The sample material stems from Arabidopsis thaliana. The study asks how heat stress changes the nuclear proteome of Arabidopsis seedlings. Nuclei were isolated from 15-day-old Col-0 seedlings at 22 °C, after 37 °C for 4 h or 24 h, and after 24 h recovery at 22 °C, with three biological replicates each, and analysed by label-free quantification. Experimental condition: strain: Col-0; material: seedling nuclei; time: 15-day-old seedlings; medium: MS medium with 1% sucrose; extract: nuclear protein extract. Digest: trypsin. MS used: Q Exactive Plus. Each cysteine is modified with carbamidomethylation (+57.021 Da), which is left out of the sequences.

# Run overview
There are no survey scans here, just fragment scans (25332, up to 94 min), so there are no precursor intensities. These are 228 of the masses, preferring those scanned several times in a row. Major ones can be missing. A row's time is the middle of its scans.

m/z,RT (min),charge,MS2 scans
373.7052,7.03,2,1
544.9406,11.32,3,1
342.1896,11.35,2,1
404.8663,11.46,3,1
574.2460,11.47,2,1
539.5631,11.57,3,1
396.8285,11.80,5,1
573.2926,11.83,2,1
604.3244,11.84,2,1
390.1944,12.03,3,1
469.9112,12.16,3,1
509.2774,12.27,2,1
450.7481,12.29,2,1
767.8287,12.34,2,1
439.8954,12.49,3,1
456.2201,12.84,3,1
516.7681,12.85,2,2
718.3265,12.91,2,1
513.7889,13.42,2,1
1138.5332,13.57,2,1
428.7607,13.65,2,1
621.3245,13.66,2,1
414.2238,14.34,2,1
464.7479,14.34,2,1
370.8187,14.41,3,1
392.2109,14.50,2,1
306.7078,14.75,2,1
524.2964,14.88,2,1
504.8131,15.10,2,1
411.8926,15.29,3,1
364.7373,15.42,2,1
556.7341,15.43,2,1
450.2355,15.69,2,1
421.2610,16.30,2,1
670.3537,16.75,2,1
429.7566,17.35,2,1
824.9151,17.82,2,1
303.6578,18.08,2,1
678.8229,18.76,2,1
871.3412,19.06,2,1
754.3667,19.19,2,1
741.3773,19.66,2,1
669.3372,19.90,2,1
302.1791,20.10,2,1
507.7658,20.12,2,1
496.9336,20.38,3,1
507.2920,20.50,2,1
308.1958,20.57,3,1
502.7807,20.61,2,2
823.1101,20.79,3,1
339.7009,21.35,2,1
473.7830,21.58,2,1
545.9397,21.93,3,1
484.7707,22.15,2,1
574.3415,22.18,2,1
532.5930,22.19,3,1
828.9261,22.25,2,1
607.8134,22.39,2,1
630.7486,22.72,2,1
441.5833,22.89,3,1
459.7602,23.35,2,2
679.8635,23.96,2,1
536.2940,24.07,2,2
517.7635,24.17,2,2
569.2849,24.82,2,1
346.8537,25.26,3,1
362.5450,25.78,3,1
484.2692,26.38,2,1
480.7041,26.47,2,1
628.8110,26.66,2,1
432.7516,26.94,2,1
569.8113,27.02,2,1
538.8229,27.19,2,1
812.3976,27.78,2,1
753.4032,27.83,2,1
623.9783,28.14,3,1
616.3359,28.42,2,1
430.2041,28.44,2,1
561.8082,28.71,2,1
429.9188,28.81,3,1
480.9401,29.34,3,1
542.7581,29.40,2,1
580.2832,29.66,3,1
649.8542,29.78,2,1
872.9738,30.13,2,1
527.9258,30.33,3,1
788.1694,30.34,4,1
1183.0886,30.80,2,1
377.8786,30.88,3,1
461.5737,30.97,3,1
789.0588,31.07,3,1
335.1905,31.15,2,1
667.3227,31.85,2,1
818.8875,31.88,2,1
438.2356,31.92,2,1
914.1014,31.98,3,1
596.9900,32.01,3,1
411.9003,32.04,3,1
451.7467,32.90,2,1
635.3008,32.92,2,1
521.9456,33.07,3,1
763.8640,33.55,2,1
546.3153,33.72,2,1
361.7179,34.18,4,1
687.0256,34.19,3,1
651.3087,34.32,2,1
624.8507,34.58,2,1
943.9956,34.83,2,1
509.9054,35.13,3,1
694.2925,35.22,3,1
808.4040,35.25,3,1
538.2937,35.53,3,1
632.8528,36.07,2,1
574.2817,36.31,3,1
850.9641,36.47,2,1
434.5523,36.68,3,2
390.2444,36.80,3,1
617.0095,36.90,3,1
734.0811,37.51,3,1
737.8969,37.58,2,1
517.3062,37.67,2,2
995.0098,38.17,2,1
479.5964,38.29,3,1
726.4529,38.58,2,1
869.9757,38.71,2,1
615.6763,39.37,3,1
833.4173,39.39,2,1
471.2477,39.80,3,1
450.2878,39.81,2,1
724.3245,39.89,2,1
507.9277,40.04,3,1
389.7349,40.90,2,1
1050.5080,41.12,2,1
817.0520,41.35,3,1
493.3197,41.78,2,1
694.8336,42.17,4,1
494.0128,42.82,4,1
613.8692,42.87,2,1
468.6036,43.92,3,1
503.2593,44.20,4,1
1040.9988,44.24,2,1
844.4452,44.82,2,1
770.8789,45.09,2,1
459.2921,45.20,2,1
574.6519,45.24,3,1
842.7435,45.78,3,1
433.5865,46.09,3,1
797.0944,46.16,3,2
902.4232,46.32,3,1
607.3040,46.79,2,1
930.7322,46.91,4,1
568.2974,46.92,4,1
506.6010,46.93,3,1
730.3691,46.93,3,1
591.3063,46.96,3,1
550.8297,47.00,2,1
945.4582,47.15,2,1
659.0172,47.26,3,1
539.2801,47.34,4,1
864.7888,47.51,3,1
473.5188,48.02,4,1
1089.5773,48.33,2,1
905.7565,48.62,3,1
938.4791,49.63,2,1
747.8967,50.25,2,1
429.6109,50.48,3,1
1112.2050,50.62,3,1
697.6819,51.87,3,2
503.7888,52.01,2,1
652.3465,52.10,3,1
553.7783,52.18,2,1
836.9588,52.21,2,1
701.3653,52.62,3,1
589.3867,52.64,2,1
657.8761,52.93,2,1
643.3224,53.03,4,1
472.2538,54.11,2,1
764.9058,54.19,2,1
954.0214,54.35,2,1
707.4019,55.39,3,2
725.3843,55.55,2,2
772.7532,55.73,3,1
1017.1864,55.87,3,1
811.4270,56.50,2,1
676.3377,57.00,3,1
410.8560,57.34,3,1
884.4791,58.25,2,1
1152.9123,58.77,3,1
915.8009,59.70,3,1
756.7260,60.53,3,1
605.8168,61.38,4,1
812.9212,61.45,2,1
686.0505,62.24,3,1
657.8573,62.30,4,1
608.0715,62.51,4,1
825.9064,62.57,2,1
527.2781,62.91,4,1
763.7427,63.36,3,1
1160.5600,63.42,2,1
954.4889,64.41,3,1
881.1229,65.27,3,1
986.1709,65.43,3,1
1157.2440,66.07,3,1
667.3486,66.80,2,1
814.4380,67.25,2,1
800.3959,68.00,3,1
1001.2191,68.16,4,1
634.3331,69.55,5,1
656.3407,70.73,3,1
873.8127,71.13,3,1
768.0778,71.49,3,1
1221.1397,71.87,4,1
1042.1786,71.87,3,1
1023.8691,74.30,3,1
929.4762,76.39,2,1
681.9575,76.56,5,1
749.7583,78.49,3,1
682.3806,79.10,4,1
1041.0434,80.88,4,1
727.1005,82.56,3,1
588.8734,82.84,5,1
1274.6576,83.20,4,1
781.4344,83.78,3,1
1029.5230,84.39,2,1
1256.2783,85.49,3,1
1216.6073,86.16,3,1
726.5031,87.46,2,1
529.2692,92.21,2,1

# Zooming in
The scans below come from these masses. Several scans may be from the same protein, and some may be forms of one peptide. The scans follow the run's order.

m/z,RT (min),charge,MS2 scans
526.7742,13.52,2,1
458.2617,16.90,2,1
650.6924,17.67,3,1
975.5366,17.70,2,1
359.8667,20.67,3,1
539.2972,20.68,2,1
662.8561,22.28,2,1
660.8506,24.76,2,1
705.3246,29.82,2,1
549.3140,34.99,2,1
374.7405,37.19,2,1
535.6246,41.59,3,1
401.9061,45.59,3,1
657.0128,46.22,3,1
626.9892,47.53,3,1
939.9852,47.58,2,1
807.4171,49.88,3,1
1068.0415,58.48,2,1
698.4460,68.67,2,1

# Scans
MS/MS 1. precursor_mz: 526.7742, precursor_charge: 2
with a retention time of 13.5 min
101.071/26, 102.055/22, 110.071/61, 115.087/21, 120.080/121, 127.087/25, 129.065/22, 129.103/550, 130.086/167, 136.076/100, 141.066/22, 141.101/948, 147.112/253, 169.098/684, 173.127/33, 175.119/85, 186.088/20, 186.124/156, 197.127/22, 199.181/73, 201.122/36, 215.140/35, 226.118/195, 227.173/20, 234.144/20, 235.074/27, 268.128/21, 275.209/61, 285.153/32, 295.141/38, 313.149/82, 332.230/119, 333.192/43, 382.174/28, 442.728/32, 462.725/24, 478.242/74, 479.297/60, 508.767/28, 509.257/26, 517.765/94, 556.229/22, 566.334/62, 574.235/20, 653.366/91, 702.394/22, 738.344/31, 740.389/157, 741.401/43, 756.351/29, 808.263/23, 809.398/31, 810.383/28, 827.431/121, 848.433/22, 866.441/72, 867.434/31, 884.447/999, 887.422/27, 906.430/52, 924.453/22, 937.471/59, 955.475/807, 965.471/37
Fragment ions:
  147.11 y1 +K
  275.21 y2 +K
  332.23 y3 +G
  479.30 y4 +F
  566.33 y5 +S
  653.37 y6 +S
  740.39 y7 +S
  827.43 y8 +S
  884.45 y9 +G
  442.73 y9++
  955.48 y10 +A
  478.24 y10++
  169.10 b2 +PA
  226.12 b3 +G
  313.15 b4 +S
  574.24 b7 +SSS
  906.43 b10 +FGK
  129.10 y1-H2O
  130.09 y1-NH3
  866.44 y9-H2O
  867.43 y9-NH3
  937.47 y10-H2O
  295.14 b4-H2O
  382.17 b5-H2O
  556.23 b7-H2O
  141.10 a2
  285.15 a4
  517.77 prec-H2O++
  101.07 int AG-CO
  129.07 int AG
  186.12 int GK
  333.19 int FGK
  120.08 F immonium
Call: PAGSSSSFGKK
Confidence: 0.99
Not ruled out: none
From: Small ribosomal subunit protein uS17z (RPS11A, P16181)

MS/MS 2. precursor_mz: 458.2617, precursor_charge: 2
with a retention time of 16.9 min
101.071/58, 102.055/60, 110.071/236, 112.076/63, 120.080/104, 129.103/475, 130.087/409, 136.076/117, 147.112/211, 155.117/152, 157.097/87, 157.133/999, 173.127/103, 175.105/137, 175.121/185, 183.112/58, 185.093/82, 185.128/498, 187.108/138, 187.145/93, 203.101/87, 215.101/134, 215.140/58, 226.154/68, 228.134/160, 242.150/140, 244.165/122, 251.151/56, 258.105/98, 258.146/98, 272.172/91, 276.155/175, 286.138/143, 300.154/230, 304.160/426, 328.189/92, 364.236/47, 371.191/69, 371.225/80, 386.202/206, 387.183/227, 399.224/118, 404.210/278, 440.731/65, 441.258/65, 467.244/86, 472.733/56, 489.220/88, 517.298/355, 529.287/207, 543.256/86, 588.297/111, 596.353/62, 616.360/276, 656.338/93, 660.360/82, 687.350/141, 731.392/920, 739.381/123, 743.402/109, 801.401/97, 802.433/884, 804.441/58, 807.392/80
Fragment ions:
  147.11 y1 +K
  276.16 y2 +E
  404.21 y3 +Q
  517.30 y4 +I
  616.36 y5 +V
  731.39 y6 +D
  802.43 y7 +A
  185.13 b2 +IA
  300.15 b3 +D
  399.22 b4 +V
  129.10 y1-H2O
  130.09 y1-NH3
  258.15 y2-H2O
  386.20 y3-H2O
  387.18 y3-NH3
  157.13 a2
  187.11 int DV-CO
  215.10 int DV
  242.15 int IQ
  286.14 int ADV
  328.19 int DVI
  371.19 int IQE
  101.07 Q immonium
  102.06 E immonium
Call: IADVIQEK
Confidence: 0.99
Not ruled out: none
From: Aspartate aminotransferase, chloroplastic (ASP5, P46248)

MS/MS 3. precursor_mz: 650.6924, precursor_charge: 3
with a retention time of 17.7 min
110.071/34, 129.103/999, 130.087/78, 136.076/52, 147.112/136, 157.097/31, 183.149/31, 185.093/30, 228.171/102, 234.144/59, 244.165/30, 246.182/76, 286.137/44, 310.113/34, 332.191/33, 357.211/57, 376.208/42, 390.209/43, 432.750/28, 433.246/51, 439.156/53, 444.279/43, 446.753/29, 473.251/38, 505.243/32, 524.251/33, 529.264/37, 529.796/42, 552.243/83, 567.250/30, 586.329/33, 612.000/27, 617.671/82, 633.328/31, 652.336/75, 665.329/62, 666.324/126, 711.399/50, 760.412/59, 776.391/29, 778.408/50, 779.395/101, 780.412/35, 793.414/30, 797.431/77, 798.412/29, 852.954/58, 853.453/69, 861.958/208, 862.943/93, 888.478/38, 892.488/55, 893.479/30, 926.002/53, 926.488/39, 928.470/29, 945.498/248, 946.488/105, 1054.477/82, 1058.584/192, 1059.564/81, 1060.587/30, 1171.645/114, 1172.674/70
Fragment ions:
  147.11 y1 +K
  234.14 y2 +S
  444.28 y4 +PL
  760.41 y6 +CR
  888.48 y7 +Q
  945.50 y8 +G
  473.25 y8++
  1058.58 y9 +I
  529.80 y9++
  1171.65 y10 +I
  586.33 y10++
  711.40 y12++ +HI
  797.43 y14++ +GD
  861.96 y15++ +E
  926.00 y16++ +K
  617.67 y16+++
  228.17 b2 +VK
  357.21 b3 +E
  529.26 b5 +GD
  666.32 b6 +H
  779.40 b7 +I
  390.21 b7++
  892.49 b8 +I
  446.75 b8++
  129.10 y1-H2O
  130.09 y1-NH3
  928.47 y8-NH3
  852.95 y15-H2O++
  853.45 y15-NH3++
  793.41 b14-H2O++
  893.48 b16-H2O++
  310.11 int GDH
  439.16 int EGDH
  110.07 H immonium
Call: VKEGDHIIIGQCRPLSK
Confidence: 0.70
Not ruled out: VKEGDHLIIGQCRPLSK - 0.25
Mass alone cannot separate the I and L versions.
From: Small ribosomal subunit protein uS17z (RPS11A, P16181)

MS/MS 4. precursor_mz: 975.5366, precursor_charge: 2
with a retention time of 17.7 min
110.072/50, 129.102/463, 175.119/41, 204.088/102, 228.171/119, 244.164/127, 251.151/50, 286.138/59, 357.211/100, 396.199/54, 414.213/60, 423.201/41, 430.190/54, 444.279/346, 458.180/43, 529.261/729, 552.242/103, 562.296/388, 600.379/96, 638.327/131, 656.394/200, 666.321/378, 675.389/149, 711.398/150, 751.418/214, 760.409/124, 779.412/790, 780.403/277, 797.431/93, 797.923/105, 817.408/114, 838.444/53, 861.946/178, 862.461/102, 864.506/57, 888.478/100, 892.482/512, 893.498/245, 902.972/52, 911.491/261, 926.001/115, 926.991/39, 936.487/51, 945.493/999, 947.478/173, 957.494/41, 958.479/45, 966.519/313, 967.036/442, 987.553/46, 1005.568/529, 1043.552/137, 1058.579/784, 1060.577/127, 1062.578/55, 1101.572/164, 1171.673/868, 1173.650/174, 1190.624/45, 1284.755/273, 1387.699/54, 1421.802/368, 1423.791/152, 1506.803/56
Fragment ions:
  444.28 y4
  600.38 y5 +R
  760.41 y6 +C
  888.48 y7 +Q
  945.49 y8 +G
  1058.58 y9 +I
  1171.67 y10 +I
  1284.76 y11 +I
  1421.80 y12 +H
  711.40 y12++
  797.43 y14++ +GD
  861.95 y15++ +E
  926.00 y16++ +K
  228.17 b2 +VK
  357.21 b3 +E
  529.26 b5 +GD
  666.32 b6 +H
  779.41 b7 +I
  892.48 b8 +I
  1005.57 b9 +I
  1062.58 b10 +G
  1506.80 b13 +QCR
  129.10 y1-H2O
  987.55 b9-H2O
  638.33 a6
  966.52 prec-H2O++
  967.04 prec-NH3++
  251.15 int HI
  423.20 int GDHI
  430.19 int KEGD
  110.07 H immonium
Call: VKEGDHIIIGQCRPLSK
Confidence: 0.70
Not ruled out: VKEGDHLIIGQCRPLSK - 0.25
Mass alone cannot separate the I and L versions.
From: Small ribosomal subunit protein uS17z (RPS11A, P16181)

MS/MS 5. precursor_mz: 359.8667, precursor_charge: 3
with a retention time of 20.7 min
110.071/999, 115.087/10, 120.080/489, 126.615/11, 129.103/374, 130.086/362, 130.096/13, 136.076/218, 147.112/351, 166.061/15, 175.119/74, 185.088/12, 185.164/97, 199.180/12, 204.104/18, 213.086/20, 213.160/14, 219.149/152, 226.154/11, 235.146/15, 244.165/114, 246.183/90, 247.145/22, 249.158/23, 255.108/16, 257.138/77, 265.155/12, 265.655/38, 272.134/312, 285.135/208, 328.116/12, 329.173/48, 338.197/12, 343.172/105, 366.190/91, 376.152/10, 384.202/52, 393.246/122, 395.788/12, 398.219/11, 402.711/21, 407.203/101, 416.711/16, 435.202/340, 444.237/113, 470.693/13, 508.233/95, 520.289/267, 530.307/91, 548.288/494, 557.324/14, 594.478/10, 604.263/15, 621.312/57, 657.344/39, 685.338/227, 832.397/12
Fragment ions:
  147.11 y1 +K
  246.18 y2 +V
  393.25 y3 +F
  530.31 y4 +H
  265.66 y4++
  272.13 b2 +RD
  435.20 b3 +Y
  548.29 b4 +L
  685.34 b5 +H
  343.17 b5++
  832.40 b6 +F
  416.71 b6++
  129.10 y1-H2O
  130.09 y1-NH3
  255.11 b2-NH3
  407.20 a3
  520.29 a4
  657.34 a5
  219.15 int FV-CO
  247.15 int FV
  257.14 int HF-CO
  285.14 int HF
  384.20 int HFV
  398.22 int LHF
  110.07 H immonium
  120.08 F immonium
  136.08 Y immonium
Call: RDYLHFVK
Confidence: 0.99
Not ruled out: none
From: Small ribosomal subunit protein uS17z (RPS11A, P16181) (or a close relative)

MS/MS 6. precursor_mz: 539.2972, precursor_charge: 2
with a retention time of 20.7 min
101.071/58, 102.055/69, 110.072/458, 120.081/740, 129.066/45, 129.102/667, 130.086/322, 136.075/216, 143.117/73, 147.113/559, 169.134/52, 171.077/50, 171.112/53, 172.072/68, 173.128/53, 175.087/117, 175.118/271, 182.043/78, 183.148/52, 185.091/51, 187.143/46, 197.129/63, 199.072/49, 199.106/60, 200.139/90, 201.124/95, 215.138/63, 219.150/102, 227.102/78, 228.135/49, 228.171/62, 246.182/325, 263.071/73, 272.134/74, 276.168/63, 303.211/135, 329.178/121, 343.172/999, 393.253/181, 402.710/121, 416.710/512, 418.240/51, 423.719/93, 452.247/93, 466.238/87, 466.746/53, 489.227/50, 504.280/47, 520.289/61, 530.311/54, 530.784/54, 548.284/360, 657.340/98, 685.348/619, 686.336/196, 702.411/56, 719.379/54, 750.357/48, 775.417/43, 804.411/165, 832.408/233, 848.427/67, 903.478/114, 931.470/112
Same neutral mass as scan 5, in a different charge state and at about the same time. The peaks in common include scan 5's b5, b5++, b6, b6++, y1, y2, y3 and y4.
Fragment ions:
  147.11 y1 +K
  246.18 y2 +V
  393.25 y3 +F
  530.31 y4 +H
  272.13 b2 +RD
  548.28 b4 +YL
  685.35 b5 +H
  343.17 b5++
  832.41 b6 +F
  416.71 b6++
  931.47 b7 +V
  466.24 b7++
  129.10 y1-H2O
  130.09 y1-NH3
  228.17 y2-H2O
  903.48 y7-H2O
  452.25 y7-H2O++
  520.29 a4
  804.41 a6
  530.78 prec-NH3++
  110.07 H immonium
  120.08 F immonium
  136.08 Y immonium
Call: RDYLHFVK
Confidence: 0.99
Not ruled out: none
From: Small ribosomal subunit protein uS17z (RPS11A, P16181) (or a close relative)

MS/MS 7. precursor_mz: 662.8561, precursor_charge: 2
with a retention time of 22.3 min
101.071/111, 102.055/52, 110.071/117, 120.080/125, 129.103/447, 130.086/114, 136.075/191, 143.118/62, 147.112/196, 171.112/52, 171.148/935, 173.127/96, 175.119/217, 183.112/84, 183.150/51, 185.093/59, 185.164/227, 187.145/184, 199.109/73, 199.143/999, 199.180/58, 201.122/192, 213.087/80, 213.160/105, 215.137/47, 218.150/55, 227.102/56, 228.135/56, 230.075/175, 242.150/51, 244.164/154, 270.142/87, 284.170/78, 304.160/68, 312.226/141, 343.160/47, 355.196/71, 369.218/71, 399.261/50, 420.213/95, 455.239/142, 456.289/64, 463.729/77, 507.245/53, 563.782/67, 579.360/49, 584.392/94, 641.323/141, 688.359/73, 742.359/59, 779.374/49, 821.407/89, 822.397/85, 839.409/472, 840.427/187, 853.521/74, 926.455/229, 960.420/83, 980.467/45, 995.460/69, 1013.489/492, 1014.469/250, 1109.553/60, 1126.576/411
Fragment ions:
  147.11 y1 +K
  284.17 y2 +H
  455.24 y4 +GN
  641.32 y5 +W
  742.36 y6 +T
  839.41 y7 +P
  420.21 y7++
  926.46 y8 +S
  463.73 y8++
  1013.49 y9 +S
  507.25 y9++
  1126.58 y10 +I
  563.78 y10++
  199.14 b2 +VV
  312.23 b3 +I
  399.26 b4 +S
  129.10 y1-H2O
  130.09 y1-NH3
  821.41 y7-H2O
  822.40 y7-NH3
  995.46 y9-H2O
  1109.55 y10-NH3
  171.15 a2
  171.11 int PT-CO
  173.13 int IS-CO
  183.11 int IS-H2O
  185.09 int SP
  185.16 int VI-CO
  199.11 int PT
  201.12 int IS
  213.16 int VI
  110.07 H immonium
Call: VVISSPTWGNHK
Confidence: 0.99
Not ruled out: none
From: Aspartate aminotransferase, chloroplastic (ASP5, P46248)

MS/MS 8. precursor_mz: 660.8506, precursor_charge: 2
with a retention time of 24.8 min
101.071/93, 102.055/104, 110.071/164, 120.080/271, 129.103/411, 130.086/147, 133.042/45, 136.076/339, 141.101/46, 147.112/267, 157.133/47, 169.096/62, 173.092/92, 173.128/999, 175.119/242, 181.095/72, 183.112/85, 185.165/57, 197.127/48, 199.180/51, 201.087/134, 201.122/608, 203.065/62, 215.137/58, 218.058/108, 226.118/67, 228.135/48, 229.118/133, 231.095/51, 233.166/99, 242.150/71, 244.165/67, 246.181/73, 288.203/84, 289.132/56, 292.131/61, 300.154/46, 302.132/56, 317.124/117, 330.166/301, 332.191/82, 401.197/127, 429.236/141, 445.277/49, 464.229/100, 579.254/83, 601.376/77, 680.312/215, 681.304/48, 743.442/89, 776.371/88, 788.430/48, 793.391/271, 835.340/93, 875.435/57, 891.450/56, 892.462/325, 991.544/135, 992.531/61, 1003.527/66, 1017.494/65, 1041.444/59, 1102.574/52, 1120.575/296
Fragment ions:
  147.11 y1 +K
  464.23 y4 +TSE
  579.25 y5 +D
  680.31 y6 +T
  793.39 y7 +L
  892.46 y8 +V
  991.54 y9 +V
  1120.58 y10 +E
  201.12 b2 +TV
  330.17 b3 +E
  429.24 b4 +V
  129.10 y1-H2O
  130.09 y1-NH3
  776.37 y7-NH3
  875.44 y8-NH3
  1102.57 y10-H2O
  183.11 b2-H2O
  173.13 a2
  197.13 int LT-H2O
  215.14 int LT
  229.12 int VE
  102.06 E immonium
Call: TVEVVLTDTSEK
Confidence: 0.99
Not ruled out: none
From: Protein AIG2 B (AIG2B, Q9MBH2)

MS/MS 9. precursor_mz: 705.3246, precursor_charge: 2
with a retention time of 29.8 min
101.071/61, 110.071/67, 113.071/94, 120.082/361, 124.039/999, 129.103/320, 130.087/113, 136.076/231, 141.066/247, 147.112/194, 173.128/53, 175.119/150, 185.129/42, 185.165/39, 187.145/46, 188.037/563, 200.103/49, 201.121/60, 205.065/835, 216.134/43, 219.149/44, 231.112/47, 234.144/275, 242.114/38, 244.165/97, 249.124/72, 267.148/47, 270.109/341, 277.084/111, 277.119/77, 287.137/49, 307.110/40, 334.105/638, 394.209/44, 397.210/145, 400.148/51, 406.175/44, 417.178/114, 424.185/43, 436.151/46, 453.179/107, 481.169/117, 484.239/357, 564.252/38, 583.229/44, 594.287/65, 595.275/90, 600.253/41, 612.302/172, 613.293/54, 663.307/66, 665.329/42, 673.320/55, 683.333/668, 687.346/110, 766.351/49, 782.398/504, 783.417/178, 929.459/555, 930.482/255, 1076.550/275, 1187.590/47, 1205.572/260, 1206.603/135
Fragment ions:
  147.11 y1 +K
  234.14 y2 +S
  397.21 y3 +Y
  484.24 y4 +S
  612.30 y5 +Q
  683.33 y6 +A
  782.40 y7 +V
  929.46 y8 +F
  1076.55 y9 +F
  1205.57 y10 +E
  205.07 b2 +GM[+15.9949]
  334.11 b3 +E
  481.17 b4 +F
  129.10 y1-H2O
  130.09 y1-NH3
  216.13 y2-H2O
  594.29 y5-H2O
  595.28 y5-NH3
  665.33 y6-H2O
  1187.59 y10-H2O
  141.07 b2-CH4SO
  270.11 b3-CH4SO
  417.18 b4-CH4SO
  663.31 b6-CH4SO
  453.18 a4
  673.32 prec-CH4SO++
  200.10 int AQ
  249.12 int EF-CO
  277.08 int M[+15.9949]E
  277.12 int EF
  394.21 int FFV
  406.18 int EFF-H2O
  424.19 int EFF
  101.07 Q immonium
  120.08 F immonium
  136.08 Y immonium
Call: GM[+15.9949]EFFVAQSYSK
Confidence: 0.99
Not ruled out: none
From: Aspartate aminotransferase, chloroplastic (ASP5, P46248)

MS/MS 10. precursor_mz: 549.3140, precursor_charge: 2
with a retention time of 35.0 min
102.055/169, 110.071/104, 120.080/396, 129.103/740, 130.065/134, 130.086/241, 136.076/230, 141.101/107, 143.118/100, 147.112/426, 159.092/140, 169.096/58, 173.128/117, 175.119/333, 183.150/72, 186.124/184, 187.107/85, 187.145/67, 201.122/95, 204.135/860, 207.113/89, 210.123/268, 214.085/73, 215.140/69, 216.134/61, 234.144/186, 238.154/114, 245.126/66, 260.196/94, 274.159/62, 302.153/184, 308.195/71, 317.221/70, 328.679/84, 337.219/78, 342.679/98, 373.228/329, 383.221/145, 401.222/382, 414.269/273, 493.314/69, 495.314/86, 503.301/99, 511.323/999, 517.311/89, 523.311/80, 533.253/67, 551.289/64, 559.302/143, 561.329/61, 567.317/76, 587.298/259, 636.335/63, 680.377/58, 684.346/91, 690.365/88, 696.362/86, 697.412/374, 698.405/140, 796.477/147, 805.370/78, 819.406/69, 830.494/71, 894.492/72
Fragment ions:
  147.11 y1 +K
  204.14 y2 +G
  317.22 y3 +L
  201.12 b2 +LS
  894.49 b9
  129.10 y1-H2O
  130.09 y1-NH3
  186.12 y2-H2O
  187.11 y2-NH3
  173.13 a2
  102.06 E immonium
Call: LSGSIPPELGK
Confidence: 0.45
Not ruled out: other - 0.55
From: Receptor-like protein 48 (RLP48, F4JTU7), if the peptide is right

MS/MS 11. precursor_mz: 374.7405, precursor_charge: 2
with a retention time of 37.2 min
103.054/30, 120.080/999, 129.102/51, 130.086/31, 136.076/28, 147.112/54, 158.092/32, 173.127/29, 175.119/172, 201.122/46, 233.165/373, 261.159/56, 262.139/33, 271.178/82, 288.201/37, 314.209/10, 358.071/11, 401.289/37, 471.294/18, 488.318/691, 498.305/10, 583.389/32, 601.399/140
Fragment ions:
  147.11 y1 +K
  488.32 y5
  601.40 y6 +L
  261.16 b2 +FL
  129.10 y1-H2O
  130.09 y1-NH3
  201.12 y2-NH3
  271.18 y3-H2O
  471.29 y5-NH3
  233.17 a2
  120.08 F immonium
Call: FLAKAAK
Confidence: 0.85
Not ruled out: other - 0.15
From: Uncharacterized protein AT4g28150 (At4g28150, Q9M0J2)

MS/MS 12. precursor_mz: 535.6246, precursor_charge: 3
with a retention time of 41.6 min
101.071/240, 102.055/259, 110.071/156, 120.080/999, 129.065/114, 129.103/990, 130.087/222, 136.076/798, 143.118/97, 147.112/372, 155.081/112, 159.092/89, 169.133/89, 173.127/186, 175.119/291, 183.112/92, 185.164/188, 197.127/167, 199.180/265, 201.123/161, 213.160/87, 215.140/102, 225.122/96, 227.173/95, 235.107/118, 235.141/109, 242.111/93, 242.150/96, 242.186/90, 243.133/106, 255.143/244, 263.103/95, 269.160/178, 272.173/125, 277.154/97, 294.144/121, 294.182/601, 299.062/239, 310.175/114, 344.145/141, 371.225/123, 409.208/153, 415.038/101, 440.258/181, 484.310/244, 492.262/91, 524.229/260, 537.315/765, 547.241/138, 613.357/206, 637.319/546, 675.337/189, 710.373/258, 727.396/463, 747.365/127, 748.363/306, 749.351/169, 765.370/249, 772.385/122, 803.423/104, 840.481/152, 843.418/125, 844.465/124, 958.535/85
Fragment ions:
  147.11 y1 +K
  294.18 y2 +F
  409.21 y3 +D
  524.23 y4 +D
  637.32 y5 +I
  765.37 y6 +Q
  242.19 b2 +KL
  371.23 b3 +E
  484.31 b4 +I
  613.36 b5 +E
  727.40 b6 +N
  840.48 b7 +I
  129.10 y1-H2O
  130.09 y1-NH3
  277.15 y2-NH3
  747.37 y6-H2O
  748.36 y6-NH3
  710.37 b6-NH3
  344.15 int IDD
  101.07 Q immonium
  102.06 E immonium
  120.08 F immonium
Call: KLEIENIQIDDFK
Confidence: 0.99
Not ruled out: none
From: 2-oxoglutarate (2OG) and Fe(II)-dependent oxygenase superfamily protein (2-OXOGLUTARATE, Q9LJ65)

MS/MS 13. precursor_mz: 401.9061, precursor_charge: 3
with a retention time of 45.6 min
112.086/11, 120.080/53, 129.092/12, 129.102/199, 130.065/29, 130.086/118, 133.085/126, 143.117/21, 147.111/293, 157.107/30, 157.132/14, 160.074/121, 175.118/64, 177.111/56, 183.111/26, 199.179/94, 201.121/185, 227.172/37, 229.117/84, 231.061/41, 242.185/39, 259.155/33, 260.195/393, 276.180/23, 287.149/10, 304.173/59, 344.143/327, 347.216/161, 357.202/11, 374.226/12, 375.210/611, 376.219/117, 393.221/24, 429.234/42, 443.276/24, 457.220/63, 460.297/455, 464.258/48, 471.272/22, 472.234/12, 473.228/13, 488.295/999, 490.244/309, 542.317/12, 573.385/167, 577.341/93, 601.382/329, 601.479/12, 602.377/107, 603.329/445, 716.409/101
Fragment ions:
  147.11 y1 +K
  260.20 y2 +L
  490.24 y4 +DD
  603.33 y5 +L
  716.41 y6 +L
  304.17 b2 +RF
  375.21 b3 +A
  488.30 b4 +L
  601.38 b5 +L
  129.10 y1-H2O
  130.09 y1-NH3
  242.19 y2-H2O
  472.23 y4-H2O
  287.15 b2-NH3
  357.20 b3-H2O
  471.27 b4-NH3
  276.18 a2
  347.22 a3
  460.30 a4
  573.39 a5
  199.18 int LL-CO
  201.12 int LD-CO
  227.17 int LL
  229.12 int LD
  231.06 int DD
  344.14 int LDD
  112.09 R-NH3 immonium
  120.08 F immonium
Call: RFALLLDDLK
Confidence: 0.99
Not ruled out: none
From: Peroxiredoxin-2B (PRXIIB, Q9XEX2)

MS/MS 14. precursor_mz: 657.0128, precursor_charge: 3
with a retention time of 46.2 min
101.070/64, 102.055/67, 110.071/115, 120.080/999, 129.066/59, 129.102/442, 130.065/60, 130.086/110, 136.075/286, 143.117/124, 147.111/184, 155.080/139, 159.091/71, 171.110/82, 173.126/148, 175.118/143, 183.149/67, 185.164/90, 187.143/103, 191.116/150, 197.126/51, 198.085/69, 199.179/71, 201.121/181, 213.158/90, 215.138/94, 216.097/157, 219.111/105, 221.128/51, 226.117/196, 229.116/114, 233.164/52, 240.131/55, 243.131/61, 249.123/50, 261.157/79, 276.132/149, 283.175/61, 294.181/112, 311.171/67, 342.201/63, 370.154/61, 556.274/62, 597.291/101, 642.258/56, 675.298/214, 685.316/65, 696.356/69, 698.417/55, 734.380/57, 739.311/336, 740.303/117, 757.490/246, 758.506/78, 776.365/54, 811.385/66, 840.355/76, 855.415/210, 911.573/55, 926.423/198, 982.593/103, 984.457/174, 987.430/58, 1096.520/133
Fragment ions:
  147.11 y1 +K
  642.26 y5
  739.31 y6 +P
  370.15 y6++
  840.36 y7 +T
  987.43 y8 +F
  757.49 b7
  911.57 b9 +PG
  982.59 b10 +A
  129.10 y1-H2O
  130.09 y1-NH3
  226.12 int PGA
  276.13 int GAF
  311.17 int GVPG
  120.08 F immonium
Call: KVILFGVPGAFTPTCSM[+15.9949]K
Confidence: 0.90
Not ruled out: none
From: Peroxiredoxin-2B (PRXIIB, Q9XEX2)
Probable co-eluting peptide: AGSLEGLEFDFK (2+, m/z 656.82): b2 129.07, b3 216.10, y2 294.18, y4 556.27, y5 685.32, y7 855.42, y8 984.46

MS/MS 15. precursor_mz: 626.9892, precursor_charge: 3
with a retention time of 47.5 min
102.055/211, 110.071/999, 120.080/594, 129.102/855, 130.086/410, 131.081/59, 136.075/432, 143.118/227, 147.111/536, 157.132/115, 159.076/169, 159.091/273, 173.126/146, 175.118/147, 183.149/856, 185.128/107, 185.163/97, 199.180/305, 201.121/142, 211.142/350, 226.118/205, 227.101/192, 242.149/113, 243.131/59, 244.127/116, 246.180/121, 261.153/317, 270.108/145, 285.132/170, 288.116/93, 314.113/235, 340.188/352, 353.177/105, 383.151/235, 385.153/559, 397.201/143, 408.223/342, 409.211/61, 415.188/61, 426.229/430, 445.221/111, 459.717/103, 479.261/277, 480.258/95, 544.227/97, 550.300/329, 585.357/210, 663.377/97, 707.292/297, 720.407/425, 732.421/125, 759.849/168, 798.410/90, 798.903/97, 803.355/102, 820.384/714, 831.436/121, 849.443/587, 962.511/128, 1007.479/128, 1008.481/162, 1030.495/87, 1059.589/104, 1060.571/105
Fragment ions:
  147.11 y1 +K
  261.15 y2 +N
  131.08 y2++
  408.22 y3 +F
  479.26 y4 +A
  550.30 y5 +A
  663.38 y6 +L
  720.41 y7 +G
  849.44 y8 +E
  1059.59 y10 +PI
  415.19 b4
  544.23 b5 +E
  707.29 b6 +Y
  820.38 b7 +L
  129.10 y1-H2O
  130.09 y1-NH3
  244.13 y2-NH3
  831.44 y8-H2O
  803.36 b7-NH3
  242.15 int GLA
  340.19 int PIE
  102.06 E immonium
  120.08 F immonium
  136.08 Y immonium
Call: GDNKEYLPIEGLAAFNK
Confidence: 0.99
Not ruled out: none
From: Aspartate aminotransferase, chloroplastic (ASP5, P46248)

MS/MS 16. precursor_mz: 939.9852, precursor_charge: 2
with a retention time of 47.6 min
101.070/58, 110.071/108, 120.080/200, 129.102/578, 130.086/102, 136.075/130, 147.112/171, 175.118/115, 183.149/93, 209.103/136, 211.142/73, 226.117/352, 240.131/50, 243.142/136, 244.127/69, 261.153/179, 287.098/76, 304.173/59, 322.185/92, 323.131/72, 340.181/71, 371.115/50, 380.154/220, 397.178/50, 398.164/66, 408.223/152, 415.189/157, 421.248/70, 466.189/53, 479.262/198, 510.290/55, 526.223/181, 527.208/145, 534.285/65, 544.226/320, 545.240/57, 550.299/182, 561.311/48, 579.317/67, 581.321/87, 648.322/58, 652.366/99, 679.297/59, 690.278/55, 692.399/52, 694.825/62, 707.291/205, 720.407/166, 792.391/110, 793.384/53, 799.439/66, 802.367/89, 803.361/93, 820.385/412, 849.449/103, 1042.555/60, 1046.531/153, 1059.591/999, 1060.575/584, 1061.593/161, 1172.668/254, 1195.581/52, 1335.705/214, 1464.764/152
The same neutral mass as scan 15, in a different charge state and at about the same time. The peaks in common include that scan's y1, y2, y3, y4, y5, y7, y8 and y10.
Fragment ions:
  147.11 y1 +K
  261.15 y2 +N
  408.22 y3 +F
  479.26 y4 +A
  550.30 y5 +A
  720.41 y7 +GL
  849.45 y8 +E
  1059.59 y10 +PI
  1172.67 y11 +L
  1335.71 y12 +Y
  1464.76 y13 +E
  287.10 b3 +GDN
  415.19 b4 +K
  544.23 b5 +E
  707.29 b6 +Y
  820.39 b7 +L
  129.10 y1-H2O
  130.09 y1-NH3
  244.13 y2-NH3
  1042.56 y10-NH3
  397.18 b4-H2O
  398.16 b4-NH3
  526.22 b5-H2O
  527.21 b5-NH3
  690.28 b6-NH3
  802.37 b7-H2O
  803.36 b7-NH3
  792.39 a7
  183.15 int LP-CO
  211.14 int LP
  510.29 int PIEGL
  120.08 F immonium
  136.08 Y immonium
Call: GDNKEYLPIEGLAAFNK
Confidence: 0.99
Not ruled out: none
From: Aspartate aminotransferase, chloroplastic (ASP5, P46248)

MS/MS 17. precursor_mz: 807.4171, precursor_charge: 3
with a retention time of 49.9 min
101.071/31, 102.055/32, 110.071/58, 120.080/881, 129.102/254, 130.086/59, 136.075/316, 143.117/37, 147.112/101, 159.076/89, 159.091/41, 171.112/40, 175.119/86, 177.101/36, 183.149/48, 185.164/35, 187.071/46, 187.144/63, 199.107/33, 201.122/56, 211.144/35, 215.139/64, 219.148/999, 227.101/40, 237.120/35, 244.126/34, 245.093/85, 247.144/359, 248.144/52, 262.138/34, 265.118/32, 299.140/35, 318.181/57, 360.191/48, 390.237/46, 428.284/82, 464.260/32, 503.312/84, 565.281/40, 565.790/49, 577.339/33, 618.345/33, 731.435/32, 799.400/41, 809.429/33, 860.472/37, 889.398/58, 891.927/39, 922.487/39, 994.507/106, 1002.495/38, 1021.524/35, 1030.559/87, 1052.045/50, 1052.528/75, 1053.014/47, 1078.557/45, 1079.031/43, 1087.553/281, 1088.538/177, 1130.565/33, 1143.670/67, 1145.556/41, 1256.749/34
Fragment ions:
  147.11 y1 +K
  262.14 y2 +D
  390.24 y3 +K
  503.31 y4 +L
  618.35 y5 +D
  731.44 y6 +L
  860.47 y7 +E
  1030.56 y9 +GL
  1143.67 y10 +L
  1256.75 y11 +L
  922.49 y16++
  994.51 y18++ +GS
  1052.05 y19++ +D
  1087.55 y20++ +A
  247.14 b2 +FV
  318.18 b3 +A
  129.10 y1-H2O
  130.09 y1-NH3
  244.13 y2-H2O
  1078.56 y20-H2O++
  1079.03 y20-NH3++
  219.15 a2
  143.12 int VA-CO
  159.08 int AD-CO
  171.11 int VA
  187.07 int AD
  265.12 int YT
  102.06 E immonium
  110.07 H immonium
  120.08 F immonium
  136.08 Y immonium
Call: FVADGSGEYTHLLGLELDLKDK
Confidence: 0.99
Not ruled out: none
From: Peroxiredoxin-2B (PRXIIB, Q9XEX2) (or a close relative)

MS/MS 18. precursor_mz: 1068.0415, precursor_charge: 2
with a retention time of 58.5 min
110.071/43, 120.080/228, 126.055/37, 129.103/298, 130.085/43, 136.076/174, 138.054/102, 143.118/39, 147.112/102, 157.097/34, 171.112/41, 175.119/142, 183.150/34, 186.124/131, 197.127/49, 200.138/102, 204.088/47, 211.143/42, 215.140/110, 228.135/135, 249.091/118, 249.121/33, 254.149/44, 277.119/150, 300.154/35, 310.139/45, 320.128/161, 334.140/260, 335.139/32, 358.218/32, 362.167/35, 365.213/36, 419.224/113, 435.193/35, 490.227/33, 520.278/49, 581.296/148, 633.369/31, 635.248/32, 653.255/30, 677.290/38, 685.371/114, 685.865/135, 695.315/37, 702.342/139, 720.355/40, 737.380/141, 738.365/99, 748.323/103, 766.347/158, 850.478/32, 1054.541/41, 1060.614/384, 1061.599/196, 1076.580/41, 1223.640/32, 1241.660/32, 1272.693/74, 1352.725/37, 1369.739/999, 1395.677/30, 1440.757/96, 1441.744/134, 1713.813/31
Fragment ions:
  147.11 y1 +K
  365.21 y3 +AF
  581.30 y5 +SE
  737.38 y7 +GV
  850.48 y8 +L
  1060.61 y10 +PI
  1272.69 y12 +PD
  1369.74 y13 +P
  685.37 y13++
  1440.76 y14 +A
  277.12 b2 +FE
  334.14 b3 +G
  695.32 b6 +ITM[+15.9949]
  766.35 b7 +A
  129.10 y1-H2O
  130.09 y1-NH3
  720.36 y7-NH3
  1352.73 y13-NH3
  677.29 b6-H2O
  748.32 b7-H2O
  249.12 a2
  143.12 int GI-CO
  157.10 int GV
  171.11 int GI
  183.15 int PI-CO
  197.13 int IT-H2O
  211.14 int PI
  215.14 int IT
  249.09 int TM[+15.9949]
  300.15 int EGI
  310.14 int PPD
  320.13 int TM[+15.9949]A
  520.28 int PPDPI
  120.08 F immonium
Call: FEGITM[+15.9949]APPDPILGVSEAFK
Confidence: 0.99
Not ruled out: none
From: Aspartate aminotransferase, chloroplastic (ASP5, P46248)

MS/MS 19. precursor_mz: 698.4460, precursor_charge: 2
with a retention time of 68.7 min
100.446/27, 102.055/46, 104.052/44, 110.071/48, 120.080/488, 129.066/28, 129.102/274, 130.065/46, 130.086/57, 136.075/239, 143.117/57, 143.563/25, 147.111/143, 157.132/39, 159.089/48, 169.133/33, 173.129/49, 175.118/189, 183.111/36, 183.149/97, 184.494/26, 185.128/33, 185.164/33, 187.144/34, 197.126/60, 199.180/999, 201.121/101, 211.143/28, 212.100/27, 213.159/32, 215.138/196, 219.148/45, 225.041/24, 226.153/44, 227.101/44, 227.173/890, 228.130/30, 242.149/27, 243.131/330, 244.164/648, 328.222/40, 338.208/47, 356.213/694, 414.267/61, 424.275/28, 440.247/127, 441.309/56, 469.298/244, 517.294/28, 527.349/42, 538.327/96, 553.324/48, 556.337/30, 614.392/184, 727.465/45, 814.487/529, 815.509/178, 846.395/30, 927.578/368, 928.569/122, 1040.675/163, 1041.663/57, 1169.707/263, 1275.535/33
Fragment ions:
  147.11 y1 +K
  244.16 y2 +P
  414.27 y4 +GL
  527.35 y5 +L
  614.39 y6 +S
  727.47 y7 +L
  814.49 y8 +S
  927.58 y9 +I
  1040.68 y10 +L
  1169.71 y11 +E
  227.17 b2 +LL
  356.21 b3 +E
  469.30 b4 +L
  129.10 y1-H2O
  130.09 y1-NH3
  226.15 y2-H2O
  338.21 b3-H2O
  199.18 a2
  328.22 a3
  173.13 int IS-CO
  183.11 int IS-H2O
  183.15 int LP-CO
  201.12 int IS
  211.14 int LP
  215.14 int LE-CO
  243.13 int LE
  102.06 E immonium
Call: LLELISLSLGLPK
Confidence: 0.99
Not ruled out: none
From: 2-oxoglutarate (2OG) and Fe(II)-dependent oxygenase superfamily protein (2-OXOGLUTARATE, Q9LJ65)

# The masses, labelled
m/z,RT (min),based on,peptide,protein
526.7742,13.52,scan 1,PAGSSSSFGKK,RPS11A
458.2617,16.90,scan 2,IADVIQEK,ASP5
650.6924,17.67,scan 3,VKEGDHIIIGQCRPLSK (I or L uncertain),RPS11A
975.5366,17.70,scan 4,VKEGDHIIIGQCRPLSK (I or L uncertain),RPS11A
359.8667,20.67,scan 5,RDYLHFVK,RPS11A (or a close relative)
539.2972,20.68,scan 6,RDYLHFVK,RPS11A (or a close relative)
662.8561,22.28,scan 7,VVISSPTWGNHK,ASP5
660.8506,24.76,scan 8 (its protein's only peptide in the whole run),TVEVVLTDTSEK,AIG2B (rests on one peptide)
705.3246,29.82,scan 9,GM[+15.9949]EFFVAQSYSK,ASP5
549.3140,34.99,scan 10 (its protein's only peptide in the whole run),LSGSIPPELGK (only a guess),"RLP48, if the peptide is right (rests on one peptide)"
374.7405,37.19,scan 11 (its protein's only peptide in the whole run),FLAKAAK,Uncharacterized protein AT4g28150 (Q9M0J2) (rests on one peptide)
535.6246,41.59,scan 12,KLEIENIQIDDFK,2-OXOGLUTARATE
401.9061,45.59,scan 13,RFALLLDDLK,PRXIIB
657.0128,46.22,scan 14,KVILFGVPGAFTPTCSM[+15.9949]K,PRXIIB
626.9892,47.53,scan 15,GDNKEYLPIEGLAAFNK,ASP5
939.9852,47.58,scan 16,GDNKEYLPIEGLAAFNK,ASP5
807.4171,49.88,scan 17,FVADGSGEYTHLLGLELDLKDK,PRXIIB (or a close relative)
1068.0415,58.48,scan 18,FEGITM[+15.9949]APPDPILGVSEAFK,ASP5
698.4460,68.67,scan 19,LLELISLSLGLPK,2-OXOGLUTARATE

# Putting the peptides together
- Scans 1, 3, 4, 5 and 6: 3 peptides of Small ribosomal subunit protein uS17z (RPS11A, P16181). These scans cover residues 89-96, 118-134 and 145-155 of its 160 residues. 1 of the peptides could also come from a close relative.
- Scans 2, 7, 9, 15, 16 and 18: 5 peptides of Aspartate aminotransferase, chloroplastic (ASP5, P46248). These scans cover residues 53-72, 111-127, 174-185, 248-255 and 287-298 of its 453 residues.
- Scans 12 and 19: 2 peptides of 2-oxoglutarate (2OG) and Fe(II)-dependent oxygenase superfamily protein (2-OXOGLUTARATE, Q9LJ65). These scans cover residues 171-183 and 334-346 of its 349 residues.
- Scans 13, 14 and 17: 3 peptides of Peroxiredoxin-2B (PRXIIB, Q9XEX2). These scans cover residues 37-54, 100-121 and 129-138 of its 162 residues. 1 of the peptides could also come from a close relative.